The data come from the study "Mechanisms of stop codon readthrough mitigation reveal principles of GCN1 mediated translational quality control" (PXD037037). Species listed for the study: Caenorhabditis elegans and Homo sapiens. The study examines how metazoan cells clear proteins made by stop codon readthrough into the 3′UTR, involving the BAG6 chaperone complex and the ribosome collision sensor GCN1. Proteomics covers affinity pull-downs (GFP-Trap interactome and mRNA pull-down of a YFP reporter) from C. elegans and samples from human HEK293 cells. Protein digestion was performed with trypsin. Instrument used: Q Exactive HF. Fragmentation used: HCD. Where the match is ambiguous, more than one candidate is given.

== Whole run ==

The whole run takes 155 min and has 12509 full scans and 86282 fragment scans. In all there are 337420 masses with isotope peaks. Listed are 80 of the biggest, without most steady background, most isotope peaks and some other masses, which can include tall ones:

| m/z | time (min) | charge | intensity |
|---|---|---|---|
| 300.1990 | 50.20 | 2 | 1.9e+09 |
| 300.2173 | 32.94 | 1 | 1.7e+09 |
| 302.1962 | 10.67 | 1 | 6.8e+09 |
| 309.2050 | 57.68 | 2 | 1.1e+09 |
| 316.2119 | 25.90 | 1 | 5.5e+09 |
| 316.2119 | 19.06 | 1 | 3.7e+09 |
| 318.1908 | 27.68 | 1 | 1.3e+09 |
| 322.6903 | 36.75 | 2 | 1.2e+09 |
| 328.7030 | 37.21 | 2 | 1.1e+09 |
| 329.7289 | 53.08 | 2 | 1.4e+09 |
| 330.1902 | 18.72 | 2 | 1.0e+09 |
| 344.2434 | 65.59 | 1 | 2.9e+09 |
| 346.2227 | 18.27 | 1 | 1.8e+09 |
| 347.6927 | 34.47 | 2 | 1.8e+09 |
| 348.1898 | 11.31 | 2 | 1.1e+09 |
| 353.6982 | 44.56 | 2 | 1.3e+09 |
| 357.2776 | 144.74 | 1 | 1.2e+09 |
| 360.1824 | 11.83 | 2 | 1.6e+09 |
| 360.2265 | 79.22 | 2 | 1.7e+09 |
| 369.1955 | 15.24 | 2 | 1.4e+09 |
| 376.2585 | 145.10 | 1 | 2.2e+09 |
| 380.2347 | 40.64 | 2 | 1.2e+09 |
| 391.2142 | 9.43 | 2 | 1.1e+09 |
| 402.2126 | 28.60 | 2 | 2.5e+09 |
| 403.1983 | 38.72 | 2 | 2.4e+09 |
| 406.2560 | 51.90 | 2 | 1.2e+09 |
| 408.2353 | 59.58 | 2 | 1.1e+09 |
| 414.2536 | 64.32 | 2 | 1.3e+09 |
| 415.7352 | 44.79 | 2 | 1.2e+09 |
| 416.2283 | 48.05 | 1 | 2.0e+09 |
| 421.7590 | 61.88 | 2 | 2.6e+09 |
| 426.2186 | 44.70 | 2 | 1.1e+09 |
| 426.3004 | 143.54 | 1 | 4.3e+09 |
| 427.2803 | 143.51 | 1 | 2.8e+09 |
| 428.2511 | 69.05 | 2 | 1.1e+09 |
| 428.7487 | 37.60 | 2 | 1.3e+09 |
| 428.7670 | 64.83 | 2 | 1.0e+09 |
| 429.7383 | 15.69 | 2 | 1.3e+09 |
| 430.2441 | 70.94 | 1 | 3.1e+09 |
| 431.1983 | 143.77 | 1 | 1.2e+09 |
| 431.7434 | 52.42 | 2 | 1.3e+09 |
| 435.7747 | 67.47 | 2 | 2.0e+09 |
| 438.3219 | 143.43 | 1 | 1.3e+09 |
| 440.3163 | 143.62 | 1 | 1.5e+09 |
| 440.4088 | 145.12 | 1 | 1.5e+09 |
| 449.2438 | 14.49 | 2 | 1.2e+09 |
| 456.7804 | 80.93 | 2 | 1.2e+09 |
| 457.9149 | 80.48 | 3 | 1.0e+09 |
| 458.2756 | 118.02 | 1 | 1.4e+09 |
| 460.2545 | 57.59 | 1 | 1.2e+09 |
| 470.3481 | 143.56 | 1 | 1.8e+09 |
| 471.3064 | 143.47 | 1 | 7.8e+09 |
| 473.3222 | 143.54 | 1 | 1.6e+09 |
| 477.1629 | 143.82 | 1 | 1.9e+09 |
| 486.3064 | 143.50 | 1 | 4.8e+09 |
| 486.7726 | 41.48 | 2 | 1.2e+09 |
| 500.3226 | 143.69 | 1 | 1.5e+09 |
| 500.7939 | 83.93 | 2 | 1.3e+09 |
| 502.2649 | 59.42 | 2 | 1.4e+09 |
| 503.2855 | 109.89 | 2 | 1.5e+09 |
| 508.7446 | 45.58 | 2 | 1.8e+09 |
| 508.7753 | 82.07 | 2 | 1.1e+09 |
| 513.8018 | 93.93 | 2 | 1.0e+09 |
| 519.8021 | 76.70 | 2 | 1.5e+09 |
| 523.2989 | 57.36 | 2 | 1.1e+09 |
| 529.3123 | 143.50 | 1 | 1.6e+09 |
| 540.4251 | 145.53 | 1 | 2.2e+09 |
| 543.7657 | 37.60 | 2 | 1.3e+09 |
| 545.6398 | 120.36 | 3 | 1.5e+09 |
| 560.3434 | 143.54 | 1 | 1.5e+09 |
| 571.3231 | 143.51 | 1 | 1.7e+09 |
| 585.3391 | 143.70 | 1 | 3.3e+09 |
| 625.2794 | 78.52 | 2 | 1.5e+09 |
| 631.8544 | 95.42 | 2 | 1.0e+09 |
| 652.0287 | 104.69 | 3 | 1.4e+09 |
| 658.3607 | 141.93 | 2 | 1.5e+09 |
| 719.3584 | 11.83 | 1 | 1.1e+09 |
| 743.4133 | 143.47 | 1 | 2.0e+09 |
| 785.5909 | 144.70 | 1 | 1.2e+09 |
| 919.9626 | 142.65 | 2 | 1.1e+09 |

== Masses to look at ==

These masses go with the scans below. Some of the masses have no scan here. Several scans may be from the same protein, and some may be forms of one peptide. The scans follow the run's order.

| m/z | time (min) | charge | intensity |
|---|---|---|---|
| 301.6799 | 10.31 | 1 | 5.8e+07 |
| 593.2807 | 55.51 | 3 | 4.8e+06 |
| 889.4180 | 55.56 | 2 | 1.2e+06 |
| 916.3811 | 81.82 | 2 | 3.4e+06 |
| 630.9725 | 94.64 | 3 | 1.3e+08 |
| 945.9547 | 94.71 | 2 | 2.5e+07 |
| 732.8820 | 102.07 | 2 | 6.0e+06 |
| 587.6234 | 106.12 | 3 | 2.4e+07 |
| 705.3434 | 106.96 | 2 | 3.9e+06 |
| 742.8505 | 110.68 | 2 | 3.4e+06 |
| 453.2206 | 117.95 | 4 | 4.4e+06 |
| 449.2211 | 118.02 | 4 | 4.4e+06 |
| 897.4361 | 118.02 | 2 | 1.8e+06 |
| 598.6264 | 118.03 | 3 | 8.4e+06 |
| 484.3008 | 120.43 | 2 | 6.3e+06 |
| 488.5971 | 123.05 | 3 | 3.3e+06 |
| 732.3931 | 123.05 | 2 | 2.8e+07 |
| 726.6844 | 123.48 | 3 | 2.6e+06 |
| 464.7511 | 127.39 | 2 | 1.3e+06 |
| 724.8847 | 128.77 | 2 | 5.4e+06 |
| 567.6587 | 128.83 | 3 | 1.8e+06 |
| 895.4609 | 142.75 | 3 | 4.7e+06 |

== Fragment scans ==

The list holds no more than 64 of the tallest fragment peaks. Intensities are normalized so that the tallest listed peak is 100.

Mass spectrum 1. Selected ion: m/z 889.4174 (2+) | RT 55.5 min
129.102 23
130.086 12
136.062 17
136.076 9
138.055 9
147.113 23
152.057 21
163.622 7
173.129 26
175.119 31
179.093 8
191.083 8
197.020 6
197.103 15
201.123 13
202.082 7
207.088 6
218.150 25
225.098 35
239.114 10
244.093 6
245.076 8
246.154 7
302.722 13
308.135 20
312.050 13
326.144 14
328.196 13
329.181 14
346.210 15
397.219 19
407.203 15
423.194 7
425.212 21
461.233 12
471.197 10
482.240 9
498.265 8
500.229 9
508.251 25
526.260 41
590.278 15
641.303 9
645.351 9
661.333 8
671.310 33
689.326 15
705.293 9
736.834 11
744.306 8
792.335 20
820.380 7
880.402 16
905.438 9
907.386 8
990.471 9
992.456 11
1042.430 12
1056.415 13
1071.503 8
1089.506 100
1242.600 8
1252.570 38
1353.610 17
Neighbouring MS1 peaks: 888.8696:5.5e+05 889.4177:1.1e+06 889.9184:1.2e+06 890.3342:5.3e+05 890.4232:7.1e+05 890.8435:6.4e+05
Proposed peptide: SISHTYPSLSDEDQAK
Estimated confidence: 99%
Source protein: Calx-beta domain-containing protein (ncx-3, G5ECW0)
Peak annotations:
mz,ion
147.113,y1+
218.150,y2+
346.210,y3+
461.233,y4+
590.278,y5+
792.335,y7+
992.456,y9+
1089.506,y10+
1252.570,y11+
1353.610,y12+
201.123,b2+
425.212,b4+
526.260,b5+
689.326,b6+
129.102,y1-H2O+
130.086,y1-NH3+
328.196,y3-H2O+
329.181,y3-NH3+
1071.503,y10-H2O+
736.834,y13-H2O++
407.203,b4-H2O+
508.251,b5-H2O+
671.310,b6-H2O+
173.129,a2+
397.219,a4+
498.265,a5+
661.333,a6+
880.402,parent-H2O++
197.103,internal SH-CO
207.088,internal SH-H2O
225.098,internal SH
239.114,internal HT
244.093,internal DQ
245.076,internal DE
308.135,internal SHT-H2O
326.144,internal SHT
136.076,imm. Y

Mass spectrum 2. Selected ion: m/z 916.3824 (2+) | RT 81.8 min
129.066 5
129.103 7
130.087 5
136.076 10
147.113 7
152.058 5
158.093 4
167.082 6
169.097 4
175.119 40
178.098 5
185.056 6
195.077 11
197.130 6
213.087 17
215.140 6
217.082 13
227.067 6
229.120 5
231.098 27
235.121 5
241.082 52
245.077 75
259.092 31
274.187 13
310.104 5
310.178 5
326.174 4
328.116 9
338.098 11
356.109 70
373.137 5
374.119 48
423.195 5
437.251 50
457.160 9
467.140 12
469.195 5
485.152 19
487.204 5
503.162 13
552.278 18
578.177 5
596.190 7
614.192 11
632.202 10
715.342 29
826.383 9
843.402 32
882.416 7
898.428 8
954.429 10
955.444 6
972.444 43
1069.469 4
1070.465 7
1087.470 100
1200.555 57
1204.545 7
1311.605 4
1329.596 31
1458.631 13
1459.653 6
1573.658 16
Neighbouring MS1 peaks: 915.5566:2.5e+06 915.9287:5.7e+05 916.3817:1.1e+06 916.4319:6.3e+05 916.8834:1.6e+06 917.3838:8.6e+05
Proposed peptide: EEDEEIDEQYDYVR
Estimated confidence: 99%
Source protein: Calx-beta domain-containing protein (ncx-3, G5ECW0)
Peak annotations:
mz,ion
175.119,y1+
274.187,y2+
437.251,y3+
552.278,y4+
715.342,y5+
843.402,y6+
972.444,y7+
1087.470,y8+
1200.555,y9+
1329.596,y10+
1458.631,y11+
1573.658,y12+
259.092,b2+
374.119,b3+
503.162,b4+
632.202,b5+
158.093,y1-NH3+
954.429,y7-H2O+
1069.469,y8-H2O+
241.082,b2-H2O+
356.109,b3-H2O+
485.152,b4-H2O+
614.192,b5-H2O+
231.098,a2+
217.082,internal ED-CO
227.067,internal ED-H2O
229.120,internal ID
245.077,internal ED
373.137,internal DEQ
487.204,internal DEEI
136.076,imm. Y

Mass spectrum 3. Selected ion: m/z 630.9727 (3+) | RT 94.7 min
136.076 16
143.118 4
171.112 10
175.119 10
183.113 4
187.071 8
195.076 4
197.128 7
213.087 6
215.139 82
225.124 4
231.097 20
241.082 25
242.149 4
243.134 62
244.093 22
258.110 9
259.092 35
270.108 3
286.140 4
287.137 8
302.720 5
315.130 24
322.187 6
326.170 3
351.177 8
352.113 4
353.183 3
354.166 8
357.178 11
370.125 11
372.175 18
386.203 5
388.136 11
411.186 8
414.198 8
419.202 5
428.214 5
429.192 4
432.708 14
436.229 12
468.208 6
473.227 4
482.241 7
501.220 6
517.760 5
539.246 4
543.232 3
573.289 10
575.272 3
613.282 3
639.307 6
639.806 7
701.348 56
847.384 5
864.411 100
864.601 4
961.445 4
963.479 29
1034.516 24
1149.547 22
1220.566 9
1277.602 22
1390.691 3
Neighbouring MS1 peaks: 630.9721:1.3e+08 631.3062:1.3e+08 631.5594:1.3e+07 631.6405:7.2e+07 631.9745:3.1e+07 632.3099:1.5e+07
Proposed peptide: IEEELGADAVYAGHNFR
Estimated confidence: 99%
Source protein: Enolase (enol-1, Q27527)
Peak annotations:
mz,ion
175.119,y1+
322.187,y2+
436.229,y3+
573.289,y4+
701.348,y6+
351.177,y6++
864.411,y7+
432.708,y7++
963.479,y8+
482.241,y8++
1034.516,y9+
517.760,y9++
1149.547,y10+
575.272,y10++
1220.566,y11+
1277.602,y12+
639.307,y12++
1390.691,y13+
243.134,b2+
372.175,b3+
501.220,b4+
419.202,y3-NH3+
613.282,y5-NH3+
847.384,y7-NH3+
225.124,b2-H2O+
354.166,b3-H2O+
215.139,a2+
473.227,a4+
143.118,internal LG-CO
171.112,internal LG
187.071,internal AD
231.097,internal EE-CO
241.082,internal EE-H2O
242.149,internal LGA
244.093,internal GAD
258.110,internal ADA
259.092,internal EE
286.140,internal DAV
315.130,internal GADA
357.178,internal LGAD
370.125,internal EEE-H2O
388.136,internal EEE
136.076,imm. Y
639.806,y12++ M+1

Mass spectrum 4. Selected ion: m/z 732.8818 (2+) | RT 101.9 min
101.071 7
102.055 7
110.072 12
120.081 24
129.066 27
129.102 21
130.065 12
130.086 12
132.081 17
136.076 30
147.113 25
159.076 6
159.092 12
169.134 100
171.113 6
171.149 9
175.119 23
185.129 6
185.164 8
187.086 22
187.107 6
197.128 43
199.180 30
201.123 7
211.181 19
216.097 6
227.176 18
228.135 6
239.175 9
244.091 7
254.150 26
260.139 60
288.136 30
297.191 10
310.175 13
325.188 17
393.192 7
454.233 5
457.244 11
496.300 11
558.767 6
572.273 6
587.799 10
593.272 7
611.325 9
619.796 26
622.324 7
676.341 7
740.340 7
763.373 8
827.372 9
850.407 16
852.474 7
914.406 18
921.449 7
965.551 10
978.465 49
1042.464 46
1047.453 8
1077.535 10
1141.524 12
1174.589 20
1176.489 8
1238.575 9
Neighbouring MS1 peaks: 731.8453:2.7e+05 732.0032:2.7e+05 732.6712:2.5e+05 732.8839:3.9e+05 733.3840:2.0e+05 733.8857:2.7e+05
Proposed peptide: ILPVGASSFAEAM(+15.99)R
Estimated confidence: 99%
Source protein: Enolase (enol-1, Q27527)
Peak annotations:
mz,ion
175.119,y1+
393.192,y3+
593.272,y5+
740.340,y6+
827.372,y7+
914.406,y8+
1042.464,y10+
1141.524,y11+
1238.575,y12+
619.796,y12++
676.341,y13++
227.176,b2+
763.373,y7-CH4SO+
850.407,y8-CH4SO+
921.449,y9-CH4SO+
978.465,y10-CH4SO+
1077.535,y11-CH4SO+
1174.589,y12-CH4SO+
587.799,y12-CH4SO++
199.180,a2+
216.097,internal GAS
228.135,internal VGA
254.150,internal PVG
325.188,internal PVGA
102.055,imm. E
120.081,imm. F

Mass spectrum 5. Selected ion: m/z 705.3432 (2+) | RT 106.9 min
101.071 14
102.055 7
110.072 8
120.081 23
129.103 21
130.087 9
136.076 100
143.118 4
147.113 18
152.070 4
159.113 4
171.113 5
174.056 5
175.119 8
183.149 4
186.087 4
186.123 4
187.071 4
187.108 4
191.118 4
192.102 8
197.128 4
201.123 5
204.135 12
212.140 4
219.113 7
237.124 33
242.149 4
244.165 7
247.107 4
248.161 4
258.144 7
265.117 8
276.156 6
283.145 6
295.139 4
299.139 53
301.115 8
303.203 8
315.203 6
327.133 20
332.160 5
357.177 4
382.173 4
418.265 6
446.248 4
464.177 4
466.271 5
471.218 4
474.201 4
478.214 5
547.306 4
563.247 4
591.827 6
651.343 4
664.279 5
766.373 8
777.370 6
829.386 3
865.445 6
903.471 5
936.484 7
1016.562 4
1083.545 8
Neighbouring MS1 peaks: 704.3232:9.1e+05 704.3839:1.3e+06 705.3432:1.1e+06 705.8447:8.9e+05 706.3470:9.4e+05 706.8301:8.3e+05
Proposed peptide: YYFAVDNAYVGK
Estimated confidence: 99%
Source protein: Protein YIF1 (yif-1, Q2PJ77)
Peak annotations:
mz,ion
147.113,y1+
204.135,y2+
303.203,y3+
466.271,y4+
651.343,y6+
766.373,y7+
865.445,y8+
936.484,y9+
1083.545,y10+
327.133,b2+
474.201,b3+
129.103,y1-H2O+
130.087,y1-NH3+
186.123,y2-H2O+
187.108,y2-NH3+
299.139,a2+
143.118,internal AV-CO
171.113,internal AV
186.087,internal NA
191.118,internal FA-CO
219.113,internal FA
301.115,internal DNA
382.173,internal YFA
464.177,internal DNAY
120.081,imm. F
136.076,imm. Y

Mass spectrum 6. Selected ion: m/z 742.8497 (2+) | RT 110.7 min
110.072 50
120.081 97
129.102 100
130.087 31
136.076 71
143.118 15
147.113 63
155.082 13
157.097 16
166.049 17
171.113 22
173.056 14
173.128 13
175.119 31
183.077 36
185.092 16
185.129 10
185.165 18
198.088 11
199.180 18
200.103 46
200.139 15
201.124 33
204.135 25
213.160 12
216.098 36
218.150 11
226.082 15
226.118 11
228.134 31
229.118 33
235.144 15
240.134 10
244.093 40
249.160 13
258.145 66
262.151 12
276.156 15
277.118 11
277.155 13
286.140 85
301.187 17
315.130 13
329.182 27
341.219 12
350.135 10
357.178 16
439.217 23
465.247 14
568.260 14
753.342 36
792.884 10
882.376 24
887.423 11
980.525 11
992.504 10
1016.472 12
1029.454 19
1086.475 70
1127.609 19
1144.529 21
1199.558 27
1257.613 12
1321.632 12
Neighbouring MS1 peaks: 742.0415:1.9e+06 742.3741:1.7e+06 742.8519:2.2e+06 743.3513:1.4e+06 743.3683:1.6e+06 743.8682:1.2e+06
Proposed peptide: DGILGFEGQEYEK
Estimated confidence: 99%
Source protein: Calx-beta domain-containing protein (ncx-3, G5ECW0)
Peak annotations:
mz,ion
147.113,y1+
276.156,y2+
439.217,y3+
568.260,y4+
753.342,y6+
882.376,y7+
1029.454,y8+
1086.475,y9+
1199.558,y10+
173.056,b2+
286.140,b3+
129.102,y1-H2O+
130.087,y1-NH3+
258.145,a3+
315.130,internal EGQ
341.219,internal GILG
120.081,imm. F
136.076,imm. Y

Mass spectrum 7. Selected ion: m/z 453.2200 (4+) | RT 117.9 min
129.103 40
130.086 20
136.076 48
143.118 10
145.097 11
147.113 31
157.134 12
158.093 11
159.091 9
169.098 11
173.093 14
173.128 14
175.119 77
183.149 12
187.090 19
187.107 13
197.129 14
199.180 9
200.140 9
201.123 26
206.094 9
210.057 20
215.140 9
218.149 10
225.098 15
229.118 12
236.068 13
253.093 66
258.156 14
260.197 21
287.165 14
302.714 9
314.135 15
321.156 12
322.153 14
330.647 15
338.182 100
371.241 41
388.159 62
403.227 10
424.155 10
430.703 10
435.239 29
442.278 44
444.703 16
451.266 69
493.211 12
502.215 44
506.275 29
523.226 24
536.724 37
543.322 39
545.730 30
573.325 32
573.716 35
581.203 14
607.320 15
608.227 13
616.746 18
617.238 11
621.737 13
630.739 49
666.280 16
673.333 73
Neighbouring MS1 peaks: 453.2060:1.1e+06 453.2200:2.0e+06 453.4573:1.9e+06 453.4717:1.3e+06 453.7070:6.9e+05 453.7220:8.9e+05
Proposed peptide: DHGNVHDLDSLTALM(+15.99)R
Estimated confidence: 99%
Source protein: Putative phospholipase B-like 2 (F09B12.3, O62146)
Peak annotations:
mz,ion
175.119,y1+
322.153,y2+
435.239,y3+
506.275,y4+
607.320,y5+
253.093,b2+
424.155,b4+
523.226,b5+
330.647,b6++
388.159,b7++
444.703,b8++
502.215,b9++
545.730,b10++
158.093,y1-NH3+
258.156,y2-CH4SO+
371.241,y3-CH4SO+
442.278,y4-CH4SO+
543.322,y5-CH4SO+
493.211,b9-H2O++
536.724,b10-H2O++
225.098,a2+

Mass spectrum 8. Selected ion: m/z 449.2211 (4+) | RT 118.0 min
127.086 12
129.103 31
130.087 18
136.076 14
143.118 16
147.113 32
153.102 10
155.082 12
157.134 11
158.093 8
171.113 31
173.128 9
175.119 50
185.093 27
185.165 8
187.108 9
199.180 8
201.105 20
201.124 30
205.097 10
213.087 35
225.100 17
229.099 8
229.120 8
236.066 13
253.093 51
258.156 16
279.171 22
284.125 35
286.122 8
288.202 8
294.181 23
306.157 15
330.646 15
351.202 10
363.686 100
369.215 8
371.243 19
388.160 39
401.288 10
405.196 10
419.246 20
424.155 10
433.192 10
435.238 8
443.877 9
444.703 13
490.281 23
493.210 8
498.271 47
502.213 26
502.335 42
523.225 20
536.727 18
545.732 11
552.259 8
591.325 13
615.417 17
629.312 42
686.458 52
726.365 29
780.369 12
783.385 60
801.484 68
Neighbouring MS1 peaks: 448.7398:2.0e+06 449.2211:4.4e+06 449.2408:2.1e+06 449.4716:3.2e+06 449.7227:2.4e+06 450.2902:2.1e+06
Relative to scan 7, the neutral mass is about 16.00 Da lighter. The peaks in common include scan 7's b4+, b5+, b6++, b7++, b8++, b9++, b10++ and y1+. Shifted by that mass: that scan's y2+ to 306.157, y3+ to 419.246, y4+ to 490.281, y5+ to 591.325.
Proposed peptide: DHGNVHDLDSLTALMR
Estimated confidence: 99%
Source protein: Putative phospholipase B-like 2 (F09B12.3, O62146)
Peak annotations:
mz,ion
175.119,y1+
306.157,y2+
419.246,y3+
490.281,y4+
591.325,y5+
253.093,b2+
424.155,b4+
523.225,b5+
330.646,b6++
388.160,b7++
444.703,b8++
502.213,b9++
545.732,b10++
158.093,y1-NH3+
493.210,b9-H2O++
536.727,b10-H2O++
225.100,a2+
Likely co-fragmented peptide: LGPMGFFK (2+, m/z 448.74): y1+ 147.113, b2+ 171.113, y2+ 294.181, y4+ 498.271, y5+ 629.312, y6+ 726.365, y7+ 783.385

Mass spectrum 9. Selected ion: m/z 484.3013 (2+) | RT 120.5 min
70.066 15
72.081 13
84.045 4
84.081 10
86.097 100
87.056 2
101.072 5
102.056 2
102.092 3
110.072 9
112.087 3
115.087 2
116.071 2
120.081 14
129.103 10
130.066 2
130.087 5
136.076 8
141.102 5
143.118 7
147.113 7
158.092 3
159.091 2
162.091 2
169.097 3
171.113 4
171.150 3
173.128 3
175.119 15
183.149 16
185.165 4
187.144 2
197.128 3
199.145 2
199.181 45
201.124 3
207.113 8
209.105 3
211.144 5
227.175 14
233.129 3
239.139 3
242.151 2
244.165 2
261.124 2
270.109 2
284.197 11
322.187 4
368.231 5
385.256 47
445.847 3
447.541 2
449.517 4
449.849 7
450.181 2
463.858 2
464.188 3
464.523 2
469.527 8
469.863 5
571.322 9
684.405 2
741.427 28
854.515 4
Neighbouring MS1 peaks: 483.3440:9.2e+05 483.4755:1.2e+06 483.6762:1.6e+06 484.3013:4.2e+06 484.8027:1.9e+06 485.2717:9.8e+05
Proposed peptide: LLGIADPLR
Estimated confidence: 99%
Source protein: BTB domain-containing protein (CELE_R10E4.1, Q21899)
Peak annotations:
mz,ion
175.119,y1+
385.256,y3+
571.322,y5+
684.405,y6+
741.427,y7+
854.515,y8+
227.175,b2+
284.197,b3+
158.092,y1-NH3+
368.231,y3-NH3+
199.181,a2+
143.118,internal LG-CO
171.113,internal LG
183.149,internal PL-CO
211.144,internal PL
242.151,internal GIA
70.066,imm. P
86.097,imm. L/I
112.087,imm. R-NH3

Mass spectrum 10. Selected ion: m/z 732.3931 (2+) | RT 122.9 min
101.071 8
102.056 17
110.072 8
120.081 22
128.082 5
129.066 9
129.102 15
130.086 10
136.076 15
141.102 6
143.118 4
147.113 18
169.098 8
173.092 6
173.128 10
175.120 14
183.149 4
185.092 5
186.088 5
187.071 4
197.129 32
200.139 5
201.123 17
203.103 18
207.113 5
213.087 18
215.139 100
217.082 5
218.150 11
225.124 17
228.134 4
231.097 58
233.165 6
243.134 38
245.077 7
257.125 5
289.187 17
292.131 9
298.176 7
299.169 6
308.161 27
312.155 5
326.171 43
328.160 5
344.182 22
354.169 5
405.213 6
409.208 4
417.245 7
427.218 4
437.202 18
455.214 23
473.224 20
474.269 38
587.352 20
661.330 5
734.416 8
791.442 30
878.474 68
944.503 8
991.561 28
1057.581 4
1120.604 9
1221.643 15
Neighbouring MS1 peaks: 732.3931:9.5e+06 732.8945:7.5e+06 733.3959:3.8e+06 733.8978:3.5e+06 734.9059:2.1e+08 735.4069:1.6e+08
Proposed peptide: EITEISGFIGQAAK
Estimated confidence: 99%
Source protein: Putative phospholipase B-like 2 (F09B12.3, O62146)
Peak annotations:
mz,ion
147.113,y1+
218.150,y2+
289.187,y3+
417.245,y4+
474.269,y5+
587.352,y6+
734.416,y7+
791.442,y8+
878.474,y9+
991.561,y10+
1120.604,y11+
1221.643,y12+
243.134,b2+
344.182,b3+
473.224,b4+
129.102,y1-H2O+
130.086,y1-NH3+
200.139,y2-H2O+
201.123,y2-NH3+
225.124,b2-H2O+
326.171,b3-H2O+
455.214,b4-H2O+
102.056,a1+
215.139,a2+
186.088,internal GQ
203.103,internal TE-CO
213.087,internal TE-H2O
231.097,internal TE
257.125,internal GQA
292.131,internal SGF
299.169,internal IGQ
328.160,internal GQAA
405.213,internal ISGF
101.071,imm. Q
120.081,imm. F

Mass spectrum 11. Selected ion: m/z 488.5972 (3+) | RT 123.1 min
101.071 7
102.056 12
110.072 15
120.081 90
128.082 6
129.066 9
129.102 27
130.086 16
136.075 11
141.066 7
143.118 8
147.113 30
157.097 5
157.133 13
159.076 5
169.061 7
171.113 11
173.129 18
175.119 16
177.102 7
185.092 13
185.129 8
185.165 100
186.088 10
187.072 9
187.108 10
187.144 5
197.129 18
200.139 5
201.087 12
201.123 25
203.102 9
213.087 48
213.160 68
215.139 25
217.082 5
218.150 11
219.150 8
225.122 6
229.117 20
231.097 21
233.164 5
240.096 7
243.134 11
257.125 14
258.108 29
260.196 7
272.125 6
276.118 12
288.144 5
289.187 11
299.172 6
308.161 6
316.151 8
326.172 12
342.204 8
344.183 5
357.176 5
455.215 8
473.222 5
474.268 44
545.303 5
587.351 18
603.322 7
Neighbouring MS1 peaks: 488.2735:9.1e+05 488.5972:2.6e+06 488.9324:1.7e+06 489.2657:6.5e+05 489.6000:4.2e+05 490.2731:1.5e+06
Same neutral mass as scan 10, in a different charge state and at about the same time. The peaks in common include scan 10's b2+, b3+, b4+, y1+, y2+, y3+, y5+ and y6+.
Proposed peptide: EITEISGFIGQAAK
Estimated confidence: 99%
Source protein: Putative phospholipase B-like 2 (F09B12.3, O62146)
Peak annotations:
mz,ion
147.113,y1+
218.150,y2+
289.187,y3+
474.268,y5+
587.351,y6+
243.134,b2+
344.183,b3+
473.222,b4+
129.102,y1-H2O+
130.086,y1-NH3+
200.139,y2-H2O+
201.123,y2-NH3+
225.122,b2-H2O+
326.172,b3-H2O+
455.215,b4-H2O+
102.056,a1+
215.139,a2+
257.125,internal GQA
299.172,internal IGQ
101.071,imm. Q
120.081,imm. F

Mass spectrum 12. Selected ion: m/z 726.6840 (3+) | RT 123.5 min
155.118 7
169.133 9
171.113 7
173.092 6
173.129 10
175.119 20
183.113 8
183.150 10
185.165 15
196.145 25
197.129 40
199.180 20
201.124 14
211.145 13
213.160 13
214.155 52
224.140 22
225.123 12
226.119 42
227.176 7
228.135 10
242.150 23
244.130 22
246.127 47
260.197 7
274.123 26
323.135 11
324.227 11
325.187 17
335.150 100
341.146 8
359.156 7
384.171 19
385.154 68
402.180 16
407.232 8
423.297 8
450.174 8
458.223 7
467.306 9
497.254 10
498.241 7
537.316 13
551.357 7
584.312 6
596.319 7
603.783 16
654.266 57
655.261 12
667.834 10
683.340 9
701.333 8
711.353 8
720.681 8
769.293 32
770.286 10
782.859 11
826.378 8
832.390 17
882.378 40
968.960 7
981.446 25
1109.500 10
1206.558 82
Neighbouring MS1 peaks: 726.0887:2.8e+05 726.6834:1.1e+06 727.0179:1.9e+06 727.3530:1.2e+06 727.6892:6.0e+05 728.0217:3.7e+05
Proposed peptide: QLC(+57.02)IVDDKPQVLDGFDC(+57.02)R
Estimated confidence: 99%
Source protein: Putative phospholipase B-like 2 (F09B12.3, O62146)
Peak annotations:
mz,ion
175.119,y1+
335.150,y2+
450.174,y3+
654.266,y5+
769.293,y6+
385.154,y6++
882.378,y7+
981.446,y8+
1109.500,y9+
1206.558,y10+
603.783,y10++
667.834,y11++
782.859,y13++
832.390,y14++
242.150,b2+
402.180,b3+
224.140,b2-H2O+
225.123,b2-NH3+
384.171,b3-H2O+
497.254,b4-H2O+
498.241,b4-NH3+
596.319,b5-H2O+
711.353,b6-H2O+
826.378,b7-H2O+
214.155,a2+
720.681,parent-H2O+++
185.165,internal IV-CO
213.160,internal IV
226.119,internal PQ
228.135,internal QV
244.130,internal DK
246.127,internal LC(+57.02)-CO
274.123,internal LC(+57.02)
325.187,internal PQV
359.156,internal DDK
458.223,internal VDDK

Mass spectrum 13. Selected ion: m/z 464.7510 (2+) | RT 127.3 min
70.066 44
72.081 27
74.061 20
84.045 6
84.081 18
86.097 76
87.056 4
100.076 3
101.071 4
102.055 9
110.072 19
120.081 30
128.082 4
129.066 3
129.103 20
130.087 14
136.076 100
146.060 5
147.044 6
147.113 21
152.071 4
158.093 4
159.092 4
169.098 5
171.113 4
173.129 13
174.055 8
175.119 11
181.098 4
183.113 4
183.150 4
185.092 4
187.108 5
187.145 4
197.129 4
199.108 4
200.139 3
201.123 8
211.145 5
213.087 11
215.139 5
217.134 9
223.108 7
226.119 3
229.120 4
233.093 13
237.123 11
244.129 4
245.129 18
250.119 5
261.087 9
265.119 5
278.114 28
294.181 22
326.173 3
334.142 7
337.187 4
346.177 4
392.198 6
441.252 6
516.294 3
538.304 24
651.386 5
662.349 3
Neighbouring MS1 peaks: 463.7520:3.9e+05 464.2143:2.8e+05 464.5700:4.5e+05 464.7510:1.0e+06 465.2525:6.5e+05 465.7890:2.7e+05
Proposed peptide: YNIPFFK
Estimated confidence: 98%
Source protein: Putative phospholipase B-like 2 (F09B12.3, O62146)
Peak annotations:
mz,ion
147.113,y1+
294.181,y2+
441.252,y3+
538.304,y4+
651.386,y5+
278.114,b2+
129.103,y1-H2O+
130.087,y1-NH3+
261.087,b2-NH3+
250.119,a2+
183.150,internal IP-CO
211.145,internal IP
217.134,internal PF-CO
245.129,internal PF
392.198,internal PFF
70.066,imm. P
84.081,imm. K-NH3
86.097,imm. L/I
87.056,imm. N
120.081,imm. F
136.076,imm. Y

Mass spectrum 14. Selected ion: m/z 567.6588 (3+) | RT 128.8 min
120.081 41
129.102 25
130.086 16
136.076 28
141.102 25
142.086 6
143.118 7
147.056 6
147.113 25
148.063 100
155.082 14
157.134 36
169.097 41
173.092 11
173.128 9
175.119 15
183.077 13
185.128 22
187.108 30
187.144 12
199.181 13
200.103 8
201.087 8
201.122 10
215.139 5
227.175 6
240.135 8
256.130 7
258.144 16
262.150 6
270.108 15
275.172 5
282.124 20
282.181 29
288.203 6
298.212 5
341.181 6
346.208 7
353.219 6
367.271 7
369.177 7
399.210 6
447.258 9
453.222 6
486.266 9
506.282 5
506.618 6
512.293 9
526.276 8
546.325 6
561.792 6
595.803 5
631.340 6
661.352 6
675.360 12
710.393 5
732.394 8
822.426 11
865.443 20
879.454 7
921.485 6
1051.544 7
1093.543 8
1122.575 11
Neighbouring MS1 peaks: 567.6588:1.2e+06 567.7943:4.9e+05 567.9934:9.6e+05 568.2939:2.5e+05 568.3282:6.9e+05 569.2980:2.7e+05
Proposed peptide: IAPALIAK(+58.01)GFDVTAQK
Estimated confidence: 75%
Source protein: Enolase (enol-1, Q27527), if the peptide is right
Peak annotations:
mz,ion
147.113,y1+
275.172,y2+
346.208,y3+
447.258,y4+
546.325,y5+
661.352,y6+
865.443,y8+
1051.544,y9+
526.276,y9++
1122.575,y10+
561.792,y10++
710.393,y13++
506.282,y14+++
185.128,b2+
282.181,b3+
353.219,b4+
129.102,y1-H2O+
130.086,y1-NH3+
258.144,y2-NH3+
512.293,b10-NH3++
157.134,a2+
240.135,internal APA
298.212,internal ALI
120.081,imm. F
506.618,y14+++ M+1

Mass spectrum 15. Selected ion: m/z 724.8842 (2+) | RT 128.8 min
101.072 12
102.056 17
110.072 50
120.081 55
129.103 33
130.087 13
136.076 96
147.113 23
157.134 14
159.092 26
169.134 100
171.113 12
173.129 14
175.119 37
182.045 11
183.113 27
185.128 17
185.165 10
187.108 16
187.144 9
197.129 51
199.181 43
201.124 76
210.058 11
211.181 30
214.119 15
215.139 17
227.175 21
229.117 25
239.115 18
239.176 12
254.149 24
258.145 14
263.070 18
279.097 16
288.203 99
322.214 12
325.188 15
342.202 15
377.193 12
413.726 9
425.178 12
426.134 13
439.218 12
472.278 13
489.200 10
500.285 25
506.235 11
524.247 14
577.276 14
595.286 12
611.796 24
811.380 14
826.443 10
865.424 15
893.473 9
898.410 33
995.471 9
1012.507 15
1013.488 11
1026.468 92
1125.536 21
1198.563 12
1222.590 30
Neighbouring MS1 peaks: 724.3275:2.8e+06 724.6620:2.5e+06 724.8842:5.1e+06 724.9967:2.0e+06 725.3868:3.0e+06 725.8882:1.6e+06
Relative to scan 4, this peptide measures about 16.00 Da lighter. The peaks in common include that scan's b2+ and y1+. Moved by the same mass: that scan's y3+ to 377.193, y5+ to 577.276, y7+ to 811.380, y8+ to 898.410, y10+ to 1026.468.
Proposed peptide: ILPVGASSFAEAMR
Estimated confidence: 99%
Source protein: Enolase (enol-1, Q27527)
Peak annotations:
mz,ion
175.119,y1+
377.193,y3+
506.235,y4+
577.276,y5+
811.380,y7+
898.410,y8+
1026.468,y10+
1125.536,y11+
1222.590,y12+
611.796,y12++
227.175,b2+
199.181,a2+
254.149,internal PVG
325.188,internal PVGA
102.056,imm. E
120.081,imm. F

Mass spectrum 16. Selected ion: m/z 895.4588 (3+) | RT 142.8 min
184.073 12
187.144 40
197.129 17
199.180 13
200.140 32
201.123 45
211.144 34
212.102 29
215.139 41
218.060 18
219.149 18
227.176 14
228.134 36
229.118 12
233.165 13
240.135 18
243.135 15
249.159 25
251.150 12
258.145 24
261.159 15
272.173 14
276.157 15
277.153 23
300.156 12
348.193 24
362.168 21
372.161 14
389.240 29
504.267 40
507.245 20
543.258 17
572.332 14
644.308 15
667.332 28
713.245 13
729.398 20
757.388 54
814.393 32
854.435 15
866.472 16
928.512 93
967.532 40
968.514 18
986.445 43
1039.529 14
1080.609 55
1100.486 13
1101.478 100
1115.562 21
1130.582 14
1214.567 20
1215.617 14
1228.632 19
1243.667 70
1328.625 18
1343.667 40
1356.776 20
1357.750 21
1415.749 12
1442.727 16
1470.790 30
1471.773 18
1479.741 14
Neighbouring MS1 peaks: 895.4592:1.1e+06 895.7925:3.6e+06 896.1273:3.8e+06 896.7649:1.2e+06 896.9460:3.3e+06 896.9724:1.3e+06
Proposed peptide: ITYELHPILYLNLN(+0.98)GDFYDLEK
Estimated confidence: 98%
Source protein: Putative phospholipase B-like 2 (F09B12.3, O62146)
Peak annotations:
mz,ion
276.157,y2+
389.240,y3+
504.267,y4+
667.332,y5+
814.393,y6+
986.445,y8+
1101.478,y9+
1214.567,y10+
1328.625,y11+
215.139,b2+
507.245,b4+
757.388,b6+
854.435,b7+
967.532,b8+
1080.609,b9+
1243.667,b10+
1356.776,b11+
1470.790,b12+
258.145,y2-H2O+
197.129,b2-H2O+
187.144,a2+
729.398,a6+
199.180,internal IL-CO
200.140,internal LN-CO
201.123,internal LN(+0.98)-CO
211.144,internal PI
227.176,internal IL
228.134,internal LN
229.118,internal LN(+0.98)
243.135,internal EL
249.159,internal LY-CO
251.150,internal LH
277.153,internal LY
543.258,internal YELH

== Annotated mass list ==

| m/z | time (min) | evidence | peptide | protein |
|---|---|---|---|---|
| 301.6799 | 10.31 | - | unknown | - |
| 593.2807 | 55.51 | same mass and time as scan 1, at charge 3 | SISHTYPSLSDEDQAK | ncx-3 |
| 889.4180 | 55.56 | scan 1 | SISHTYPSLSDEDQAK | ncx-3 |
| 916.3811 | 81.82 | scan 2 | EEDEEIDEQYDYVR | ncx-3 |
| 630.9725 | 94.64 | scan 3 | IEEELGADAVYAGHNFR | enol-1 |
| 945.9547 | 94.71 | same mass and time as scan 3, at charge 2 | IEEELGADAVYAGHNFR | enol-1 |
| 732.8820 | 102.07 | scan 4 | ILPVGASSFAEAM(+15.99)R | enol-1 |
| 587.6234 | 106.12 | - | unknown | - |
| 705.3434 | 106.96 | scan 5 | YYFAVDNAYVGK | yif-1 |
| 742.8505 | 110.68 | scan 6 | DGILGFEGQEYEK | ncx-3 |
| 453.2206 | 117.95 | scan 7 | DHGNVHDLDSLTALM(+15.99)R | F09B12.3 |
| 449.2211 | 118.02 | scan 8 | DHGNVHDLDSLTALMR | F09B12.3 |
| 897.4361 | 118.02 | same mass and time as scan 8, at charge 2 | DHGNVHDLDSLTALMR | F09B12.3 |
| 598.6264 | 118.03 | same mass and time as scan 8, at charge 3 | DHGNVHDLDSLTALMR | F09B12.3 |
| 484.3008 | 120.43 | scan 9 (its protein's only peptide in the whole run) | LLGIADPLR | BTB domain-containing protein (Q21899) (rests on one peptide) |
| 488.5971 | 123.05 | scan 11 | EITEISGFIGQAAK | F09B12.3 |
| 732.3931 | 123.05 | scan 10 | EITEISGFIGQAAK | F09B12.3 |
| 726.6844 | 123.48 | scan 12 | QLC(+57.02)IVDDKPQVLDGFDC(+57.02)R | F09B12.3 |
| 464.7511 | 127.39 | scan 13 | YNIPFFK | F09B12.3 |
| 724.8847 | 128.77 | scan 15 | ILPVGASSFAEAMR | enol-1 |
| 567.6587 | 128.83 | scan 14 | IAPALIAK(+58.01)GFDVTAQK (uncertain) | enol-1, if the peptide is right |
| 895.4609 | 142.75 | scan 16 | ITYELHPILYLNLN(+0.98)GDFYDLEK | F09B12.3 |

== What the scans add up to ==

- Scans 1, 2 and 6: 3 peptides of Calx-beta domain-containing protein (ncx-3, G5ECW0). These scans cover residues 73-86, 279-294 and 524-536 of its 830 residues.
- Scans 3, 4 and 15: 2 peptides of Enolase (enol-1, Q27527). These scans cover residues 170-183 and 414-430 of its 434 residues. Scan 14 may belong here too.
- Scans 7, 8, 10, 11, 12, 13 and 16: 5 peptides of Putative phospholipase B-like 2 (F09B12.3, O62146). These scans cover residues 61-78, 200-221, 414-434 and 453-468 of its 582 residues.